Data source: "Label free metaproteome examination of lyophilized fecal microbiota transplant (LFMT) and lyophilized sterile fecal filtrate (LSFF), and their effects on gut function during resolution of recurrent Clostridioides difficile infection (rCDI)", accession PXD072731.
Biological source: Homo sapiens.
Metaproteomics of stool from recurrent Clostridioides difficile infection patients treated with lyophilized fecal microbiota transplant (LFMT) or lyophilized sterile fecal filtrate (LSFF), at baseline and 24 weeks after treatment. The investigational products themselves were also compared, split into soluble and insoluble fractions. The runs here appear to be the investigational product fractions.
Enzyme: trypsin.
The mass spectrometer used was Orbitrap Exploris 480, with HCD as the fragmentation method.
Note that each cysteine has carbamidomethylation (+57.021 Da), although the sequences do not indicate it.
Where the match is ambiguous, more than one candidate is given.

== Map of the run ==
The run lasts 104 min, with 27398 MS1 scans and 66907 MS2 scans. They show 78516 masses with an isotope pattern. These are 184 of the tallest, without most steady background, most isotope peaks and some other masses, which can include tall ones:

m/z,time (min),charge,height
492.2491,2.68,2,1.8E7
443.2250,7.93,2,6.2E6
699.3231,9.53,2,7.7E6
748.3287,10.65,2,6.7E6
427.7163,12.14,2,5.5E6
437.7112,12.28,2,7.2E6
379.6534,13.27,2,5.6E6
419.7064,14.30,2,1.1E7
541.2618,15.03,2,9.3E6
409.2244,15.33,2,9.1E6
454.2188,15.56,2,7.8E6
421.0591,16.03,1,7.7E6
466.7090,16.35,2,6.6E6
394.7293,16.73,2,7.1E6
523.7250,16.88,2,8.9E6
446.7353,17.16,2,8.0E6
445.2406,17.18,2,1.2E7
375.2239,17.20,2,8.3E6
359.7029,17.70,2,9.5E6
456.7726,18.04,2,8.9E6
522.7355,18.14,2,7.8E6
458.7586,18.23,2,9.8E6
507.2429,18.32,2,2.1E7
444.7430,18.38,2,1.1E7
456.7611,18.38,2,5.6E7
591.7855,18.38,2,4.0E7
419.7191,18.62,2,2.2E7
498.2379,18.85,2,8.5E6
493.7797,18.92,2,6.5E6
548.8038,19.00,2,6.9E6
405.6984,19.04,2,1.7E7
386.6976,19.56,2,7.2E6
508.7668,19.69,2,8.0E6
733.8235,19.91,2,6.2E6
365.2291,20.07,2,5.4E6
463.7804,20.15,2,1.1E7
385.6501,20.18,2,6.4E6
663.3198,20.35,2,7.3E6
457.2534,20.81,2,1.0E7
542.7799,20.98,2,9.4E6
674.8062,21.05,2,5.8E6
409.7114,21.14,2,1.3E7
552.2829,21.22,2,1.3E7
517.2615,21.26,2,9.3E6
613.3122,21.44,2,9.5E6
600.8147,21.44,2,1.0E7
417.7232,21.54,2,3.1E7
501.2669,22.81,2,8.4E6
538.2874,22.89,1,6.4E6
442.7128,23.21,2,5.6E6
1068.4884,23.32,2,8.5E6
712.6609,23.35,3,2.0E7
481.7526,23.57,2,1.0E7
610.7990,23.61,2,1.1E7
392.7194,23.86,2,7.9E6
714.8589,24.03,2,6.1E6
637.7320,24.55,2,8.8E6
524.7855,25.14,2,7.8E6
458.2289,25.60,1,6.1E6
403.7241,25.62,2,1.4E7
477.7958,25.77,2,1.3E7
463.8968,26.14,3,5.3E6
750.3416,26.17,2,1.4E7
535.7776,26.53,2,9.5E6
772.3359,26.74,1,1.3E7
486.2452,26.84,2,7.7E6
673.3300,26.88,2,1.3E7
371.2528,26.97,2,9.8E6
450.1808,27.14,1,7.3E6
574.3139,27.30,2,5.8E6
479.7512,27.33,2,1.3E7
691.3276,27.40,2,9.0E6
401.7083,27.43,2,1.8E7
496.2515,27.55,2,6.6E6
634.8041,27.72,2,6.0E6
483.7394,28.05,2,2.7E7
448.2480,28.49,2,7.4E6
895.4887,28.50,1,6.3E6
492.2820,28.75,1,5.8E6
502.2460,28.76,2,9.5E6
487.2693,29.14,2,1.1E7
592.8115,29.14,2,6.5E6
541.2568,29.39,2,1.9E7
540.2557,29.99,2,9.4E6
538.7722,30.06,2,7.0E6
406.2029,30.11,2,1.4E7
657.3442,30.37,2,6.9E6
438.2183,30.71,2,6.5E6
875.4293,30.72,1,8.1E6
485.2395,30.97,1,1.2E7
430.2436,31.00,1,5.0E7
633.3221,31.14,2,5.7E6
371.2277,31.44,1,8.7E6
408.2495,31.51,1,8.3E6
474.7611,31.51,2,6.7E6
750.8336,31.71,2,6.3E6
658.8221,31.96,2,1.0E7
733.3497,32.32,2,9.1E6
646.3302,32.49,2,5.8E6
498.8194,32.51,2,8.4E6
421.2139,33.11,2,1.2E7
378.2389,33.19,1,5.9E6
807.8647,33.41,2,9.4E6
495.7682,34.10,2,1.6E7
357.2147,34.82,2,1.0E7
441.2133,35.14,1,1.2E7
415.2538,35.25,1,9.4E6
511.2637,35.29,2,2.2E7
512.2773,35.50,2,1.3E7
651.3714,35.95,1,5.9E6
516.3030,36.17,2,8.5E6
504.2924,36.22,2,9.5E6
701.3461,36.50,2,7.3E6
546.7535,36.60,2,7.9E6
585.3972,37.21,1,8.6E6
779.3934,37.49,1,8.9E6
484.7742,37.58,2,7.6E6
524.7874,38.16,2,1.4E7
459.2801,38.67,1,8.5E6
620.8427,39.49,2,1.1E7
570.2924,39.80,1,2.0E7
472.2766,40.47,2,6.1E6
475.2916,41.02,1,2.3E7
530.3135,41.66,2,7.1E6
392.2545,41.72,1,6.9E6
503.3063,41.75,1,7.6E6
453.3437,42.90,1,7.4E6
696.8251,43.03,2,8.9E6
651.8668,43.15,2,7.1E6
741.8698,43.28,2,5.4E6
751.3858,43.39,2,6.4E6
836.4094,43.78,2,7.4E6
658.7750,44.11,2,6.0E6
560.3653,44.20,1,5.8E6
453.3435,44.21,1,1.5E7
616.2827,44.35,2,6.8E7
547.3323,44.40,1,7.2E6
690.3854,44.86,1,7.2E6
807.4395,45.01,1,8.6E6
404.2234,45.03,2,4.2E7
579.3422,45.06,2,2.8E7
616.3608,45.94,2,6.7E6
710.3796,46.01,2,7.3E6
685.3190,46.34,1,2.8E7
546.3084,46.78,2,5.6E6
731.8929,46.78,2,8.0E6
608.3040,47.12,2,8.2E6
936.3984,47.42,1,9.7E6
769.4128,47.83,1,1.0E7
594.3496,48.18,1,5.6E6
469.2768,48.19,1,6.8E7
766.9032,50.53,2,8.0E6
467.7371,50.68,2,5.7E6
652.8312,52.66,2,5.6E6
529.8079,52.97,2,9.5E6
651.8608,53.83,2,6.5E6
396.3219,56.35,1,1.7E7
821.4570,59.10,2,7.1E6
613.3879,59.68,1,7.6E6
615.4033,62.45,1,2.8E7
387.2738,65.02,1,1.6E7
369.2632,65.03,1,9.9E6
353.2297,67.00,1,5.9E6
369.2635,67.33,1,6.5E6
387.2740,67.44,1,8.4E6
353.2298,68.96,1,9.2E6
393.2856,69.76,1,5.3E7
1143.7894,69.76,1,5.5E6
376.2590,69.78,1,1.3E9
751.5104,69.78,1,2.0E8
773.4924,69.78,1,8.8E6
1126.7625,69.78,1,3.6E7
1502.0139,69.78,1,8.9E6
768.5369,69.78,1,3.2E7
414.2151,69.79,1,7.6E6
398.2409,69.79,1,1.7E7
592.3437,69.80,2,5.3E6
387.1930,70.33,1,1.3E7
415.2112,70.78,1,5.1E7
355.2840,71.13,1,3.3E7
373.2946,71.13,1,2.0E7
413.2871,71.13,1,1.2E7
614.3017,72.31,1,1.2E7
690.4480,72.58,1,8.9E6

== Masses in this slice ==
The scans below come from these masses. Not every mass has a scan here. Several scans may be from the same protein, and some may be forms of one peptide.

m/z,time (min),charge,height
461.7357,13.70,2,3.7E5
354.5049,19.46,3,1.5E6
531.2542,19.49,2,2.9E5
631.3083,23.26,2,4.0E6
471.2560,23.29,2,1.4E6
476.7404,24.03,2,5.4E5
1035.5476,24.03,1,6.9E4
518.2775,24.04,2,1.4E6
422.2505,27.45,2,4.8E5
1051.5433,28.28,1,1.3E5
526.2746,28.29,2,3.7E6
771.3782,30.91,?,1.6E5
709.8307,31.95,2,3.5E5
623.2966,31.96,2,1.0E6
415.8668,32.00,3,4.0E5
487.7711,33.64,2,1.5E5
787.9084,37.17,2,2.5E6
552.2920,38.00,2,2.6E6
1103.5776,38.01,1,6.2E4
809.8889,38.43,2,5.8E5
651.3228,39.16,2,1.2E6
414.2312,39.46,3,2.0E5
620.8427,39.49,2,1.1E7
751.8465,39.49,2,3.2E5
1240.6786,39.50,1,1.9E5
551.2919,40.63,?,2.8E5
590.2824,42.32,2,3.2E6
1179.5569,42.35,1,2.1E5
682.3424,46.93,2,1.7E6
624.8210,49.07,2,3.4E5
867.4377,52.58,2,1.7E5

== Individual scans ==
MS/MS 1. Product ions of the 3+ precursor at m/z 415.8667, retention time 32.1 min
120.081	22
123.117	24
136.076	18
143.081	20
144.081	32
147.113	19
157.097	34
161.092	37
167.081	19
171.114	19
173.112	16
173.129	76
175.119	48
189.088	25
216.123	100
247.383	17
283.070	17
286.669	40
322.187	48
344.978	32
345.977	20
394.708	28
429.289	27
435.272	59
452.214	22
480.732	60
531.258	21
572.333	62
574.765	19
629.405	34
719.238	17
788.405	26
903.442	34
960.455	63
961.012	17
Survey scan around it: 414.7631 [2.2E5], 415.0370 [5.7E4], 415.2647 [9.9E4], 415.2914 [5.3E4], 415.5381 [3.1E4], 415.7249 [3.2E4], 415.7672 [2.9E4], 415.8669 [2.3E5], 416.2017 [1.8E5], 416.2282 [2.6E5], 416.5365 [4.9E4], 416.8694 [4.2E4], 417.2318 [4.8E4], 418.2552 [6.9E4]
Best candidate: PSTGDSEHLFR, 99%
Ions assigned:
* 120.081 = Imm-F
* 157.097 = a2+
* 161.092 = int. ST-CO
* 167.081 = b2-H2O+
* 175.119 = y1+
* 189.088 = int. ST
* 286.669 = y4++
* 322.187 = y2+
* 394.708 = y6++
* 435.272 = y3+
* 452.214 = y7++
* 480.732 = y8++
* 531.258 = y9++
* 572.333 = y4+
* 574.765 = y10++
* 788.405 = y6+
* 903.442 = y7+
* 960.455 = y8+

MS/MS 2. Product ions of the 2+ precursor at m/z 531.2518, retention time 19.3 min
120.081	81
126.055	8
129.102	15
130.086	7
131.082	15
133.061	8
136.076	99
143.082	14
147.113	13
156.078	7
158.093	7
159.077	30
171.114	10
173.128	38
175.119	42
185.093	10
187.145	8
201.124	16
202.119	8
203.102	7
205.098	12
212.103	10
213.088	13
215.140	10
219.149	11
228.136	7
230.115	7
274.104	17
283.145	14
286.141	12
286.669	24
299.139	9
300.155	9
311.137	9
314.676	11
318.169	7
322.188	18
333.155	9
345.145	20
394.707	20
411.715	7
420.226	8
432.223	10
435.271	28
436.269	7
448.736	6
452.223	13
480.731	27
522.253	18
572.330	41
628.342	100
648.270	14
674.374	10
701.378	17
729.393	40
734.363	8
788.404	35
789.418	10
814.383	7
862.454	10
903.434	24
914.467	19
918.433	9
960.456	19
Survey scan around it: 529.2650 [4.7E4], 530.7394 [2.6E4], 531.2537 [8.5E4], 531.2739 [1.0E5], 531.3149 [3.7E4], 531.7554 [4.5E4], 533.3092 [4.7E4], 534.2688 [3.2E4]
Compared with scan 1, the neutral mass is about 184.09 Da lighter. Shared peaks include that scan's y4+, y4++, y6+, y6++, y7+, y7++, y8+ and y8++.
Best candidate: TGDSEHLFR, 99%
Ions assigned:
* 120.081 = Imm-F
* 131.082 = a2+
* 158.093 = y1-NH3+
* 159.077 = b2+
* 175.119 = y1+
* 274.104 = b3+
* 286.669 = y4++
* 322.188 = y2+
* 394.707 = y6++
* 435.271 = y3+
* 452.223 = y7++
* 480.731 = y8++
* 522.253 = prec-H2O++
* 572.330 = y4+
* 701.378 = y5+
* 788.404 = y6+
* 903.434 = y7+
* 960.456 = y8+

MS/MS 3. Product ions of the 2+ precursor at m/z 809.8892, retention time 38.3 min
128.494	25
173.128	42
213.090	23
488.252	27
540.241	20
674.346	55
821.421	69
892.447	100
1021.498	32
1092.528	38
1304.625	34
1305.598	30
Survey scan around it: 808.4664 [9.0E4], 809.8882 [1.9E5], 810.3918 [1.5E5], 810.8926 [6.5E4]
Best candidate: SLGGPDAEAFSVSPER, 90%
Ions assigned:
* 173.128 = a2+
* 488.252 = y4+
* 674.346 = y6+
* 821.421 = y7+
* 892.447 = y8+
* 1021.498 = y9+
* 1092.528 = y10+
* 1304.625 = y12+

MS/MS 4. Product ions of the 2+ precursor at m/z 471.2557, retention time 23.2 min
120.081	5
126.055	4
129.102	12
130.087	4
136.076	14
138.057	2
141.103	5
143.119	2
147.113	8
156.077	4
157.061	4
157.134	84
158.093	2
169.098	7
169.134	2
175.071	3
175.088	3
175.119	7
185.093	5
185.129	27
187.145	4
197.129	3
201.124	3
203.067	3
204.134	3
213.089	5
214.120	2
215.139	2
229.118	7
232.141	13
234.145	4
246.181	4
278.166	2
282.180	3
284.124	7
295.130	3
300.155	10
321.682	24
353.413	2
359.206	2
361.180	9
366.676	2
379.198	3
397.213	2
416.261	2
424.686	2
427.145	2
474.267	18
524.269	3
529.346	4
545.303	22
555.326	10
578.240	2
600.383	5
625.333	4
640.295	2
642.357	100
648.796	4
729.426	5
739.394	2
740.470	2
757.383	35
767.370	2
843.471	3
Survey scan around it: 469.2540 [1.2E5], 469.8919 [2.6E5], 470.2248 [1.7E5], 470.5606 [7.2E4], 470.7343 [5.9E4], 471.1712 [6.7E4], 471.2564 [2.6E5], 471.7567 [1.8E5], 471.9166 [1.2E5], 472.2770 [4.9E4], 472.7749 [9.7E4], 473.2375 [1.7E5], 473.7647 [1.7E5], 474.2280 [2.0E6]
Best candidate: AIDPALEGR, 99%
Ions assigned:
* 141.103 = int. PA-CO
* 157.134 = a2+
* 158.093 = y1-NH3+
* 169.098 = int. PA
* 175.119 = y1+
* 185.093 = int. DP-CO
* 185.129 = b2+
* 201.124 = int. ID-CO
* 213.089 = int. DP
* 229.118 = int. ID
* 232.141 = y2+
* 282.180 = int. PAL
* 284.124 = int. DPA
* 300.155 = b3+
* 321.682 = y6++
* 361.180 = y3+
* 379.198 = y7++
* 397.213 = b4+
* 474.267 = y4+
* 545.303 = y5+
* 625.333 = y6-NH3+
* 642.357 = y6+
* 757.383 = y7+

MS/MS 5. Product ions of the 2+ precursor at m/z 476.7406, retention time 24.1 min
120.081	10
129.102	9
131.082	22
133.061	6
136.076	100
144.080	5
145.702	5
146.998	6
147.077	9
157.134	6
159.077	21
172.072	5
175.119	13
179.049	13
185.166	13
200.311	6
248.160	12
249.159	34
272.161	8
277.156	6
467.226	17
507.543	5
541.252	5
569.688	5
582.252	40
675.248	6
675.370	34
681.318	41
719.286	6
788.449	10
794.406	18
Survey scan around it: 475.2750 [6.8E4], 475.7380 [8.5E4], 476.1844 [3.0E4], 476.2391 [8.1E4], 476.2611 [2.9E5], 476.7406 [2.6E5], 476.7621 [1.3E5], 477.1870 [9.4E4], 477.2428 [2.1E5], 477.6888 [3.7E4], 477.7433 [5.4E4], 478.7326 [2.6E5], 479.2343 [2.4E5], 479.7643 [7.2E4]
Best candidate: SALVDYER, 99%
Ions assigned:
* 131.082 = a2+
* 136.076 = Imm-Y
* 159.077 = b2+
* 175.119 = y1+
* 272.161 = b3+
* 467.226 = y3+
* 582.252 = y4+
* 681.318 = y5+
* 794.406 = y6+

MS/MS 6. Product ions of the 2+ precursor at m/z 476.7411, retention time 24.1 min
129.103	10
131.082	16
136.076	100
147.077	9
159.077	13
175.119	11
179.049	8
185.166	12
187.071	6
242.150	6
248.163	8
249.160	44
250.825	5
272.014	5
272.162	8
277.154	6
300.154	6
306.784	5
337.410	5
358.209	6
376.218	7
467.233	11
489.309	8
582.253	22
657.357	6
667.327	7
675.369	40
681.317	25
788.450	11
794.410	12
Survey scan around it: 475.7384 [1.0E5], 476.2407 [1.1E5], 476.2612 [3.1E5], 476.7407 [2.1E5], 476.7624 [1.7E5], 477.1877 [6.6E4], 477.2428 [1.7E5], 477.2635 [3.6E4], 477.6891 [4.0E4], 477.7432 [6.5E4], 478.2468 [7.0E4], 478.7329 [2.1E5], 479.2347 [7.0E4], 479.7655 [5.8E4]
Same precursor as scan 5 and at about the same time. Recurring here: scan 5's b2+, b3+, y1+, y3+, y4+, y5+ and y6+.
Best candidate: SALVDYER, 99%
Ions assigned:
* 131.082 = a2+
* 136.076 = Imm-Y
* 159.077 = b2+
* 175.119 = y1+
* 272.162 = b3+
* 467.233 = y3+
* 582.253 = y4+
* 681.317 = y5+
* 794.410 = y6+

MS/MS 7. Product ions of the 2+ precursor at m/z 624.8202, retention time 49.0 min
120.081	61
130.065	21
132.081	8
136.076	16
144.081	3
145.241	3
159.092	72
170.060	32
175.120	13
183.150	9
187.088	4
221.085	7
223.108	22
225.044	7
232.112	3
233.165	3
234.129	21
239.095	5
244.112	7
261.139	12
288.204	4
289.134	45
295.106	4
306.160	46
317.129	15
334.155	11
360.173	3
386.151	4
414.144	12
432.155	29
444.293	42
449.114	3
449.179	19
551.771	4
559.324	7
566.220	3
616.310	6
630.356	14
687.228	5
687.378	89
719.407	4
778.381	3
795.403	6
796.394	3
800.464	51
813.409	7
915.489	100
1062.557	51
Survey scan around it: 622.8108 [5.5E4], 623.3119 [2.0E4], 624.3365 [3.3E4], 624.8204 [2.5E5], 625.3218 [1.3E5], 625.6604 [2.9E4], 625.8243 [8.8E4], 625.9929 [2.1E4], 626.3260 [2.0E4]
Best candidate: WFDIGADGVIR, 99%
Ions assigned:
* 120.081 = Imm-F
* 159.092 = Imm-W
* 175.120 = y1+
* 288.204 = y2+
* 306.160 = a2+
* 334.155 = b2+
* 444.293 = y4+
* 449.179 = b3+
* 559.324 = y5+
* 616.310 = prec-NH3++
* 630.356 = y6+
* 687.378 = y7+
* 800.464 = y8+
* 915.489 = y9+
* 1062.557 = y10+

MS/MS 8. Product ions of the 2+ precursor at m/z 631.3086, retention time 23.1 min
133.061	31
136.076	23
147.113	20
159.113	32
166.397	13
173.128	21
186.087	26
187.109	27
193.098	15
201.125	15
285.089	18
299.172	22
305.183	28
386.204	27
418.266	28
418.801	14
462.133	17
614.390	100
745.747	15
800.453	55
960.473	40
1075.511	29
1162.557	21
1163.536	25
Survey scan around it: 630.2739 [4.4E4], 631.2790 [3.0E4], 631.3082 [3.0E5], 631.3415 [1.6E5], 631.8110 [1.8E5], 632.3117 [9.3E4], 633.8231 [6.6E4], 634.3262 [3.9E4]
Best candidate: VSDCGEPVLGTK, 99%
Ions assigned:
* 147.113 = y1+
* 159.113 = a2+
* 187.109 = b2+
* 305.183 = y3+
* 418.266 = y4+
* 462.133 = int. DCGE
* 614.390 = y6+
* 800.453 = y8+
* 1075.511 = y10+

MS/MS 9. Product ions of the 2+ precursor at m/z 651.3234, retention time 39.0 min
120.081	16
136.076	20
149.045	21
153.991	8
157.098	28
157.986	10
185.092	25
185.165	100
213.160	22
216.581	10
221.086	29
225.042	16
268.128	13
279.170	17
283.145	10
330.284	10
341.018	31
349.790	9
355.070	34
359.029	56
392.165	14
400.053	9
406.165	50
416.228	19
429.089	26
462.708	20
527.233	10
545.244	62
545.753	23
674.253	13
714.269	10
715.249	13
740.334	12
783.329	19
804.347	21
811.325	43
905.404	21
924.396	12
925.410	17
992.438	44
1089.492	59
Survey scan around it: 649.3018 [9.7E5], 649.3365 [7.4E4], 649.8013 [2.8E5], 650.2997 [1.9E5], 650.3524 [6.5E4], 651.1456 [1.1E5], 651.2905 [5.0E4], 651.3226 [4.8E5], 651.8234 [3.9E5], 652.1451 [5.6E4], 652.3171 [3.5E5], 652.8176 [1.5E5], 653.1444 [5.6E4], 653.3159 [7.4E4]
Best candidate: VIPSTGDSEHLF, 99%
Ions assigned:
* 120.081 = Imm-F
* 185.165 = a2+
* 213.160 = b2+
* 279.170 = y2+
* 416.228 = y3+
* 545.244 = y10++
* 804.347 = y7+
* 905.404 = y8+
* 992.438 = y9+
* 1089.492 = y10+

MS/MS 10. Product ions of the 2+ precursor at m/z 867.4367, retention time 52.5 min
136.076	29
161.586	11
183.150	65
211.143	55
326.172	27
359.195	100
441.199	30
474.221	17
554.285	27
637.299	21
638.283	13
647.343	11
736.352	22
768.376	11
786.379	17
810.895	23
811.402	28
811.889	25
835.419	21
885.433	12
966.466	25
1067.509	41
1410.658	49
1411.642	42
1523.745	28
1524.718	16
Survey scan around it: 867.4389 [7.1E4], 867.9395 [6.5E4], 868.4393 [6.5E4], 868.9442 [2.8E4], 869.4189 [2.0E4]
Best candidate: IPIDDLTMVVYDPDK, 99%
Ions assigned:
* 136.076 = Imm-Y
* 183.150 = a2+
* 211.143 = b2+
* 326.172 = int. PID
* 359.195 = y3+
* 441.199 = int. PIDD
* 474.221 = y4+
* 554.285 = b5+
* 736.352 = y6+
* 810.895 = y14++
* 811.402 = y14++ isotope
* 835.419 = y7+
* 966.466 = y8+
* 1067.509 = y9+
* 1410.658 = y12+
* 1523.745 = y13+

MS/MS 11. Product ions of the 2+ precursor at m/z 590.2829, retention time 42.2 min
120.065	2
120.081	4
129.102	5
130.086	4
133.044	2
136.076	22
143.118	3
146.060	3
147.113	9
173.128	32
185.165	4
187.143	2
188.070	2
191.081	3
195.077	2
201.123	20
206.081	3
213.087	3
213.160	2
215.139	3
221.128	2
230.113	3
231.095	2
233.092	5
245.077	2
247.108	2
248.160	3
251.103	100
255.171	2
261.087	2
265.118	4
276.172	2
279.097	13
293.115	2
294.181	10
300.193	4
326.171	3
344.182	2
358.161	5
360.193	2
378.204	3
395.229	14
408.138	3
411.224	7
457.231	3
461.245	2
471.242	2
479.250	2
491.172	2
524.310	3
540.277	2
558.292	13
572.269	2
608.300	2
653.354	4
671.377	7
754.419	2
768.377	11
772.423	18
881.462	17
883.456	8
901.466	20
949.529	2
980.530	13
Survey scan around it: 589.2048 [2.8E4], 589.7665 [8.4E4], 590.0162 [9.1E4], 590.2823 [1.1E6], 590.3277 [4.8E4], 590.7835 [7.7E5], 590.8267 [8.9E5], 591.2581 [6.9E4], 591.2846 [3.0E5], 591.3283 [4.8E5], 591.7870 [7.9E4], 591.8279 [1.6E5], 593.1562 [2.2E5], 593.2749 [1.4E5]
Best candidate: DYETLYTFK, 99%
Ions assigned:
* 120.081 = Imm-F
* 129.102 = y1-H2O+
* 130.086 = y1-NH3+
* 136.076 = Imm-Y
* 147.113 = y1+
* 187.143 = int. TL-CO
* 213.087 = int. ET-H2O
* 215.139 = int. TL
* 231.095 = int. ET
* 247.108 = int. YT-H2O
* 251.103 = a2+
* 261.087 = b2-H2O+
* 265.118 = int. YT
* 276.172 = y2-H2O+
* 279.097 = b2+
* 293.115 = int. YE
* 294.181 = y2+
* 326.171 = int. ETL-H2O
* 344.182 = int. ETL
* 378.204 = y3-NH3+
* 395.229 = y3+
* 408.138 = b3+
* 479.250 = int. TLYT
* 540.277 = y4-H2O+
* 558.292 = y4+
* 671.377 = y5+
* 754.419 = y6-H2O+
* 772.423 = y6+
* 883.456 = y7-H2O+
* 901.466 = y7+

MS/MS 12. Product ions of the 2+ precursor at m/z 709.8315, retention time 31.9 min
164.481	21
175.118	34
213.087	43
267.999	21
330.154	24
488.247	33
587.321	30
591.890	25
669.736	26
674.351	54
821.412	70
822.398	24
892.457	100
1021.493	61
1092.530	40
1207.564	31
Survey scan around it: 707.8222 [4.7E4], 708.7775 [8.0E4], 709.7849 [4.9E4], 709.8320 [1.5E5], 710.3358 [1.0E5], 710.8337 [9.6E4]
Compared with scan 3, the neutral mass is about 200.12 Da lighter. Shared peaks include scan 3's y4+, y6+, y7+, y8+, y9+ and y10+.
Best candidate: GGPDAEAFSVSPER, 99%
Ions assigned:
* 175.118 = y1+
* 213.087 = int. PD
* 488.247 = y4+
* 587.321 = y5+
* 674.351 = y6+
* 821.412 = y7+
* 892.457 = y8+
* 1021.493 = y9+
* 1092.530 = y10+
* 1207.564 = y11+

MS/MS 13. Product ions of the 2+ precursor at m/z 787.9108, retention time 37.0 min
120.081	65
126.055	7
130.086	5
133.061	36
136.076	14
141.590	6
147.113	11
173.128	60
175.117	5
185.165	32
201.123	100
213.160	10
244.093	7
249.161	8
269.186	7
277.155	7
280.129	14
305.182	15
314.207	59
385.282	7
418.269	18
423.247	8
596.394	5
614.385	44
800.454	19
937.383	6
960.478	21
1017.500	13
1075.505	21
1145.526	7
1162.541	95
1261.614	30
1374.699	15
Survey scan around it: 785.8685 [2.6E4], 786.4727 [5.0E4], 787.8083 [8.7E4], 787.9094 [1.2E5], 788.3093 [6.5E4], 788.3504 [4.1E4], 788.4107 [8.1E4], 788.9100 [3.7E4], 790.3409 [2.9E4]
Compared with scan 8, this peptide measures about 313.20 Da heavier. The peaks in common include that scan's y1+, y3+, y4+, y6+, y8+ and y10+.
Best candidate: TVLVSDCGEPVLGTK, 99%
Ions assigned:
* 130.086 = y1-NH3+
* 147.113 = y1+
* 173.128 = a2+
* 185.165 = int. VL-CO
* 201.123 = b2+
* 213.160 = int. VL
* 305.182 = y3+
* 314.207 = b3+
* 418.269 = y4+
* 614.385 = y6+
* 800.454 = y8+
* 960.478 = y9+
* 1075.505 = y10+
* 1145.526 = y11-NH3+
* 1162.541 = y11+
* 1261.614 = y12+
* 1374.699 = y13+

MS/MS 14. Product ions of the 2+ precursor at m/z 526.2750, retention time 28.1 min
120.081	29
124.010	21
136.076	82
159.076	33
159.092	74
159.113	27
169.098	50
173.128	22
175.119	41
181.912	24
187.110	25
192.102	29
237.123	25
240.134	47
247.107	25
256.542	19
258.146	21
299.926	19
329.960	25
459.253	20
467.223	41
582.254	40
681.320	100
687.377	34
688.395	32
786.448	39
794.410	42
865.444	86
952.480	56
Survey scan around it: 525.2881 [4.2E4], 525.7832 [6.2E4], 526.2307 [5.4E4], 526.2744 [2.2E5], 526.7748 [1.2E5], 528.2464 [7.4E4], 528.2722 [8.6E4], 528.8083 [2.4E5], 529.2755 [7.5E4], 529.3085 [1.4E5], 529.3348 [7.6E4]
Relative to scan 6, the neutral mass is about 99.07 Da heavier. The peaks in common include that scan's y1+, y3+, y4+, y5+ and y6+. Shifted by that mass: that scan's b2+ to 258.146 (b3+ here).
Best candidate: VSALVDYER, 99%
Ions assigned:
* 136.076 = Imm-Y
* 159.076 = int. SA
* 159.113 = a2+
* 169.098 = b2-H2O+
* 175.119 = y1+
* 187.110 = b2+
* 240.134 = b3-H2O+
* 258.146 = b3+
* 467.223 = y3+
* 582.254 = y4+
* 681.320 = y5+
* 794.410 = y6+
* 865.444 = y7+
* 952.480 = y8+

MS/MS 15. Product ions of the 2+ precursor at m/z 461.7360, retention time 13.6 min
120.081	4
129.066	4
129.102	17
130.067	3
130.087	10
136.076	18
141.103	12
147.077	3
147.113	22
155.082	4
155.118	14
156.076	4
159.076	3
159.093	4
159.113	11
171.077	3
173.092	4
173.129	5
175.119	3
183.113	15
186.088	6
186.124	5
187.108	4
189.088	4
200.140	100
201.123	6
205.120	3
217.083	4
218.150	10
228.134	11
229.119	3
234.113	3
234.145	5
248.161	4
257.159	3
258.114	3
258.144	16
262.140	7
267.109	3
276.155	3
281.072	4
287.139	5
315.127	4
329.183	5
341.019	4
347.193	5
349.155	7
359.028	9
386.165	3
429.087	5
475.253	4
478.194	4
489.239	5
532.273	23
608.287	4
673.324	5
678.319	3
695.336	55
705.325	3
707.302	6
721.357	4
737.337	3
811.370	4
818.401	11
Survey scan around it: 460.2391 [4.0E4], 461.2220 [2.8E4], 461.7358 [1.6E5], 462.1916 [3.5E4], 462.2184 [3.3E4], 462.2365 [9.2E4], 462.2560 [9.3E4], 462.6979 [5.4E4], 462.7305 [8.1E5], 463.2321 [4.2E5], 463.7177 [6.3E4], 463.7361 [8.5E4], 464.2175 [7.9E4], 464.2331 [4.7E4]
Best candidate: NIYGQEAK, 99%
Ions assigned:
* 129.102 = y1-H2O+
* 130.087 = y1-NH3+
* 136.076 = Imm-Y
* 147.113 = y1+
* 186.088 = int. GQ
* 200.140 = a2+
* 201.123 = y2-NH3+
* 218.150 = y2+
* 228.134 = b2+
* 329.183 = y3-H2O+
* 347.193 = y3+
* 386.165 = int. GQEA
* 475.253 = y4+
* 478.194 = int. YGQE
* 532.273 = y5+
* 695.336 = y6+
* 705.325 = b6+

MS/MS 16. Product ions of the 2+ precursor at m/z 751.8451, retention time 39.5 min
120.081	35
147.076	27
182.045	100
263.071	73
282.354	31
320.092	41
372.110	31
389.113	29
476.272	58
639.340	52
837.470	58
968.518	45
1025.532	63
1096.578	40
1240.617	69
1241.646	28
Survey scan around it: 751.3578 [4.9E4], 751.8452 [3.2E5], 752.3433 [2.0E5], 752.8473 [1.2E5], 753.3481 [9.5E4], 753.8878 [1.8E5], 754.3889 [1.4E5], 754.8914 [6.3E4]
Best candidate: DM(+15.99)GSAGMVVYSIEK, 99%
Ions assigned:
* 263.071 = b2+
* 320.092 = b3+
* 389.113 = b4-H2O+
* 476.272 = y4+
* 639.340 = y5+
* 837.470 = y7+
* 968.518 = y8+
* 1025.532 = y9+
* 1096.578 = y10+
* 1240.617 = y12+

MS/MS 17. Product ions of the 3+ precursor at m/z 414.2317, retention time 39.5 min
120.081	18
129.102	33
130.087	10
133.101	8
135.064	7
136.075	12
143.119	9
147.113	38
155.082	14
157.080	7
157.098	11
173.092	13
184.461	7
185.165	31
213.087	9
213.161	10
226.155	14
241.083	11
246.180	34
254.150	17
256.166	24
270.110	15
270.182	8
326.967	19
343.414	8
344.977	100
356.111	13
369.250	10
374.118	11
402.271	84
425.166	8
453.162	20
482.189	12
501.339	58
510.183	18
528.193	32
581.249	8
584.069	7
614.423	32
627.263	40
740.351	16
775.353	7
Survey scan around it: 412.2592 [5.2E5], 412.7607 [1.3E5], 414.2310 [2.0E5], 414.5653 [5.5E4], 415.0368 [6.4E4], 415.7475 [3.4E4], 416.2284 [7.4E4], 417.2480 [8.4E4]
Best candidate: EEDPGVLVGVVK, 99%
Ions assigned:
* 129.102 = y1-H2O+
* 130.087 = y1-NH3+
* 147.113 = y1+
* 155.082 = int. PG
* 157.098 = int. GV
* 185.165 = int. VL-CO
* 213.087 = int. DP
* 213.161 = int. VL
* 241.083 = b2-H2O+
* 246.180 = y2+
* 254.150 = int. PGV
* 256.166 = int. VGV
* 270.110 = int. DPG
* 270.182 = int. GVL
* 356.111 = b3-H2O+
* 369.250 = int. GVLV
* 374.118 = b3+
* 402.271 = y4+
* 453.162 = b4-H2O+
* 501.339 = y5+
* 510.183 = b5-H2O+
* 528.193 = b5+
* 614.423 = y6+
* 627.263 = b6+
* 740.351 = b7+

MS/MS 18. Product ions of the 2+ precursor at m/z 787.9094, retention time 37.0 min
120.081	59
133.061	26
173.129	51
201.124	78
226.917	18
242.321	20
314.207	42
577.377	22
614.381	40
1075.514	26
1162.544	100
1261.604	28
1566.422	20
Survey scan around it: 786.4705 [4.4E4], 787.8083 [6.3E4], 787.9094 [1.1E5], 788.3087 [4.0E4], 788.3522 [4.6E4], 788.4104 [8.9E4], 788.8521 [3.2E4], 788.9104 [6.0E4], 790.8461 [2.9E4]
Same precursor as scan 13 and at about the same time. Shared peaks include scan 13's b2+, b3+, y6+, y10+, y11+ and y12+.
Best candidate: TVLVSDCGEPVLGTK, 90%
Ions assigned:
* 173.129 = a2+
* 201.124 = b2+
* 314.207 = b3+
* 614.381 = y6+
* 1075.514 = y10+
* 1162.544 = y11+
* 1261.604 = y12+

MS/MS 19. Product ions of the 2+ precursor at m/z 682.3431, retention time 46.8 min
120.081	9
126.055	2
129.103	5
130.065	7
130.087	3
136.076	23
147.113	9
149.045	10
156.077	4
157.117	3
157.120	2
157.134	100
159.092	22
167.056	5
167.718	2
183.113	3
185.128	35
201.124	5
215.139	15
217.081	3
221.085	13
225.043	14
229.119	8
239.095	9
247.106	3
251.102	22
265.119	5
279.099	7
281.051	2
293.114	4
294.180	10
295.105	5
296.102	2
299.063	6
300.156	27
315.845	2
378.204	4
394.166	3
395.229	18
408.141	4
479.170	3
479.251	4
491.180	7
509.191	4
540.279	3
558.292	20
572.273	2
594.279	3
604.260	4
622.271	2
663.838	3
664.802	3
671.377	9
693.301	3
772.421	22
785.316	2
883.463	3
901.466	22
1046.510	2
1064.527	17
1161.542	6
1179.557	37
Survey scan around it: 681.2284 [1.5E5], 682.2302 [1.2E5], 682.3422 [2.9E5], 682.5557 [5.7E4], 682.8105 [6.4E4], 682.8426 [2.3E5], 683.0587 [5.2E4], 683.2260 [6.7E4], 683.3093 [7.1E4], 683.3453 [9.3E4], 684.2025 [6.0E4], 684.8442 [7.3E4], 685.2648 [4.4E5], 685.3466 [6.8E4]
Against scan 11, this peptide measures about 184.12 Da heavier. Recurring here: that scan's y1+, y2+, y3+, y4+, y5+, y6+ and y7+.
Best candidate: ALDYETLYTFK, 99%
Ions assigned:
* 120.081 = Imm-F
* 129.103 = y1-H2O+
* 130.087 = y1-NH3+
* 136.076 = Imm-Y
* 147.113 = y1+
* 157.134 = a2+
* 185.128 = b2+
* 201.124 = int. LD-CO
* 215.139 = int. TL
* 229.119 = int. LD
* 247.106 = int. YT-H2O
* 251.102 = int. DY-CO
* 265.119 = int. YT
* 279.099 = int. DY
* 293.114 = int. YE
* 294.180 = y2+
* 300.156 = b3+
* 378.204 = y3-NH3+
* 395.229 = y3+
* 408.141 = int. DYE
* 479.251 = int. TLYT
* 509.191 = int. DYET
* 540.279 = y4-H2O+
* 558.292 = y4+
* 671.377 = y5+
* 772.421 = y6+
* 883.463 = y7-H2O+
* 901.466 = y7+
* 1046.510 = y8-H2O+
* 1064.527 = y8+
* 1161.542 = y9-H2O+
* 1179.557 = y9+

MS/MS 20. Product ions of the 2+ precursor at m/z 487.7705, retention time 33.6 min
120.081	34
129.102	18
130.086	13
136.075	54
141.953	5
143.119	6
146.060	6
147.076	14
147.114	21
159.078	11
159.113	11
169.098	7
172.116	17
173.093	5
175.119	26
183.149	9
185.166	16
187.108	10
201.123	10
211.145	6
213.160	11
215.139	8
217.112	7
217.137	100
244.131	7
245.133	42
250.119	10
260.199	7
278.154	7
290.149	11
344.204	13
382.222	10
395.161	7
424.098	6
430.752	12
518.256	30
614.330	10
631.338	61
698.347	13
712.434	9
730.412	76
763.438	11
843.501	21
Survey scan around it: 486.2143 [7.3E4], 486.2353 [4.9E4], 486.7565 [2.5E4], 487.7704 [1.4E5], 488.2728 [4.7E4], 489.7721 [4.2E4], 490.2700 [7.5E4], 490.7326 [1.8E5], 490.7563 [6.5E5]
Best candidate: MLVIVEDR, 99%
Ions assigned:
* 175.119 = y1+
* 185.166 = int. LV-CO
* 213.160 = int. LV
* 217.137 = a2+
* 245.133 = b2+
* 290.149 = y2+
* 344.204 = b3+
* 518.256 = y4+
* 631.338 = y5+
* 730.412 = y6+
* 843.501 = y7+

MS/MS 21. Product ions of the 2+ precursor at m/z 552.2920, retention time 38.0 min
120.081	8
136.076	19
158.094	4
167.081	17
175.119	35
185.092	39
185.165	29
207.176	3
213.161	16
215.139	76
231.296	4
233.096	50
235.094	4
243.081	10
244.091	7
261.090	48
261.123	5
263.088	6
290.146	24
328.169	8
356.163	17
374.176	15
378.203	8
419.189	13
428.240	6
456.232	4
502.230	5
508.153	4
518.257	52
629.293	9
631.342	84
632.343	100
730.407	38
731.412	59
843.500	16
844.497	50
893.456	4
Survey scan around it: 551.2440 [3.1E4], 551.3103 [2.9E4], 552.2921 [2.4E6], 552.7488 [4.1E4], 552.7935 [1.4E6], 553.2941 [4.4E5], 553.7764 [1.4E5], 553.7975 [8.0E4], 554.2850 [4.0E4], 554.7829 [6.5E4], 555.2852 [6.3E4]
Compared with scan 20, the neutral mass is about 129.04 Da heavier. The peaks in common include scan 20's y1+, y2+, y4+, y5+, y6+ and y7+. Moved by the same mass: scan 20's b2+ to 374.176 (b3+ here).
Best candidate: EMLVIVEDR, 99%
Ions assigned:
* 158.094 = y1-NH3+
* 175.119 = y1+
* 185.165 = int. LV-CO
* 213.161 = int. LV
* 233.096 = a2+
* 243.081 = b2-H2O+
* 261.090 = b2+
* 290.146 = y2+
* 356.163 = b3-H2O+
* 374.176 = b3+
* 419.189 = y3+
* 518.257 = y4+
* 631.342 = y5+
* 730.407 = y6+
* 843.500 = y7+

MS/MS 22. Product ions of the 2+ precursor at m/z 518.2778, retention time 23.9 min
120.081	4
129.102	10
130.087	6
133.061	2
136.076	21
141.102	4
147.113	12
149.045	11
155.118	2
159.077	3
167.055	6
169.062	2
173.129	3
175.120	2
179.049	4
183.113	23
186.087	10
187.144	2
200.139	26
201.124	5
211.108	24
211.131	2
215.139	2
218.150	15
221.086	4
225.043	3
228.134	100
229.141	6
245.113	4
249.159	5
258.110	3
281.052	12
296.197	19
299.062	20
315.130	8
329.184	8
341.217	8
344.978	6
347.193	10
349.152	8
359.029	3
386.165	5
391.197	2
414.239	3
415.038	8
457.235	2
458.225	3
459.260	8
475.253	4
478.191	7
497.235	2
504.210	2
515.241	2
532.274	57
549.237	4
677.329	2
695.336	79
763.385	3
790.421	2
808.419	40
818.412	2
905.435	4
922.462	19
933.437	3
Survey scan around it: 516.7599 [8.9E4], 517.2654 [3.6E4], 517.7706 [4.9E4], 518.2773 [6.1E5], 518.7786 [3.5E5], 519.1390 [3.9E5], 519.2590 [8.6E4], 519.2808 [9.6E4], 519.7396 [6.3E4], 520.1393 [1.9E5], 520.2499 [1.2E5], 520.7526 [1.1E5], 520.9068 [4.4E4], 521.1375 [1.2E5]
Compared with scan 15, this peptide measures about 113.08 Da heavier. Recurring here: scan 15's y1+, y2+, y3+, y4+, y5+ and y6+. Moved by the same mass: scan 15's b2+ to 341.217 (b3+ here), b6+ to 818.412 (b7+ here).
Best candidate: LNIYGQEAK, 99%
Ions assigned:
* 129.102 = y1-H2O+
* 130.087 = y1-NH3+
* 136.076 = Imm-Y
* 147.113 = y1+
* 186.087 = int. GQ
* 200.139 = a2+
* 201.124 = y2-NH3+
* 211.108 = b2-NH3+
* 218.150 = y2+
* 228.134 = b2+
* 229.141 = b2+ isotope
* 258.110 = int. QE
* 315.130 = int. GQE
* 329.184 = y3-H2O+
* 341.217 = b3+
* 347.193 = y3+
* 349.152 = int. YGQ
* 386.165 = int. GQEA
* 391.197 = int. NIY
* 458.225 = y4-NH3+
* 475.253 = y4+
* 478.191 = int. YGQE
* 515.241 = y5-NH3+
* 532.274 = y5+
* 677.329 = y6-H2O+
* 695.336 = y6+
* 808.419 = y7+
* 818.412 = b7+
* 905.435 = y8-NH3+
* 922.462 = y8+

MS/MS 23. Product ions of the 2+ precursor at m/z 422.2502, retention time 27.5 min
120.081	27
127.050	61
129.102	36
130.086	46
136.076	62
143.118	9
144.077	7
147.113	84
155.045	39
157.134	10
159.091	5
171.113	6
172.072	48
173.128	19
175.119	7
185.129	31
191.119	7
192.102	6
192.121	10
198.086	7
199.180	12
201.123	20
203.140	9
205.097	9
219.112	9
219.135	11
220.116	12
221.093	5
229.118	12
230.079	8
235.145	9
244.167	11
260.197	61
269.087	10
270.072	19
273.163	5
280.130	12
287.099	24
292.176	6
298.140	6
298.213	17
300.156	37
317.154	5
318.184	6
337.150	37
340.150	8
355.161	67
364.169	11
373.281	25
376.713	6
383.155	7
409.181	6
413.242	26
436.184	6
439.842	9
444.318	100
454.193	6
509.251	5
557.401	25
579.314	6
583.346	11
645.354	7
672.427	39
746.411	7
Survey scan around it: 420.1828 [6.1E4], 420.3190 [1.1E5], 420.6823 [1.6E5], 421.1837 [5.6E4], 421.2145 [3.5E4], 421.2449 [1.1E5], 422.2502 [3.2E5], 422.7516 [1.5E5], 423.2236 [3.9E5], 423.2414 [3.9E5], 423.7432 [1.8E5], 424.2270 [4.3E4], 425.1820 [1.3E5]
Best candidate: GNDIALIK, 50%; alternatively GNDIALLK, 50%
Mass alone cannot separate the I and L versions.
Ions assigned, taking the likeliest candidate:
* 129.102 = y1-H2O+
* 130.086 = y1-NH3+
* 144.077 = a2+
* 147.113 = y1+
* 155.045 = b2-NH3+
* 157.134 = int. IA-CO
* 172.072 = b2+
* 185.129 = int. IA
* 201.123 = int. DI-CO
* 229.118 = int. DI
* 230.079 = int. ND
* 260.197 = y2+
* 269.087 = b3-H2O+
* 270.072 = b3-NH3+
* 287.099 = b3+
* 298.213 = int. IAL
* 300.156 = int. DIA
* 373.281 = y3+
* 383.155 = b4-NH3+
* 413.242 = prec-H2O++
* 444.318 = y4+
* 454.193 = b5-NH3+
* 557.401 = y5+
* 672.427 = y6+

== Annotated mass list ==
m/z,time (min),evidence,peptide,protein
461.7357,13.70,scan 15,NIYGQEAK,CDHR2
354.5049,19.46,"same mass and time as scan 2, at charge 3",TGDSEHLFR,CDHR2
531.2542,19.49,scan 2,TGDSEHLFR,CDHR2
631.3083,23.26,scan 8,VSDCGEPVLGTK,CDHR2
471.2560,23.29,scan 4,AIDPALEGR,CDHR2
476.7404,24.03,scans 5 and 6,SALVDYER,CDHR2
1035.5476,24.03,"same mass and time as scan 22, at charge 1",LNIYGQEAK,CDHR2
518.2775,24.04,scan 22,LNIYGQEAK,CDHR2
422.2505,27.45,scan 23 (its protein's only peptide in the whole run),GNDIALIK (I or L uncertain),CELA3A (or a close relative) (rests on one peptide)
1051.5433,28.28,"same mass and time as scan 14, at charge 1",VSALVDYER,CDHR2
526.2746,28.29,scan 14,VSALVDYER,CDHR2
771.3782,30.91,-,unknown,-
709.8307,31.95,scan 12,GGPDAEAFSVSPER,CDHR2
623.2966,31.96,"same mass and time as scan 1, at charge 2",PSTGDSEHLFR,CDHR2
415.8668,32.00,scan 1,PSTGDSEHLFR,CDHR2
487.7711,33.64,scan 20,MLVIVEDR,CDHR2
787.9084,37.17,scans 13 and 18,TVLVSDCGEPVLGTK,CDHR2
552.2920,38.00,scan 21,EMLVIVEDR,CDHR2
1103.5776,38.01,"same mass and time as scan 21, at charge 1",EMLVIVEDR,CDHR2
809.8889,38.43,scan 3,SLGGPDAEAFSVSPER,CDHR2
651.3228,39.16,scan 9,VIPSTGDSEHLF,CDHR2
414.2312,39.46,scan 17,EEDPGVLVGVVK,CDHR2
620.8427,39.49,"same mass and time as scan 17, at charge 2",EEDPGVLVGVVK,CDHR2
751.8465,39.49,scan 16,DM(+15.99)GSAGMVVYSIEK,CDHR2
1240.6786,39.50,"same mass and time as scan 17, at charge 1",EEDPGVLVGVVK,CDHR2
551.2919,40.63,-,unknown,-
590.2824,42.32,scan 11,DYETLYTFK,CDHR2
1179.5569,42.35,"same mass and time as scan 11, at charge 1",DYETLYTFK,CDHR2
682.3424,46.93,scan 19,ALDYETLYTFK,CDHR2
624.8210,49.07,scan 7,WFDIGADGVIR,CDHR2
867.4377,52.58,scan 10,IPIDDLTMVVYDPDK,CDHR2

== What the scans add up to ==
- Scans 1, 2, 3, 4, 5, 6, 7, 8, 9, 10, 11, 12, 13, 14, 15, 16, 17, 18, 19, 20, 21 and 22: 20 peptides of Cadherin-related family member 2 (CDHR2, Q9BYE9). These scans cover residues 84-94, 109-117, 152-178, 288-298, 326-334, 384-398, 407-422, 435-443, 652-660, 664-678 and 706-717 of its 1310 residues.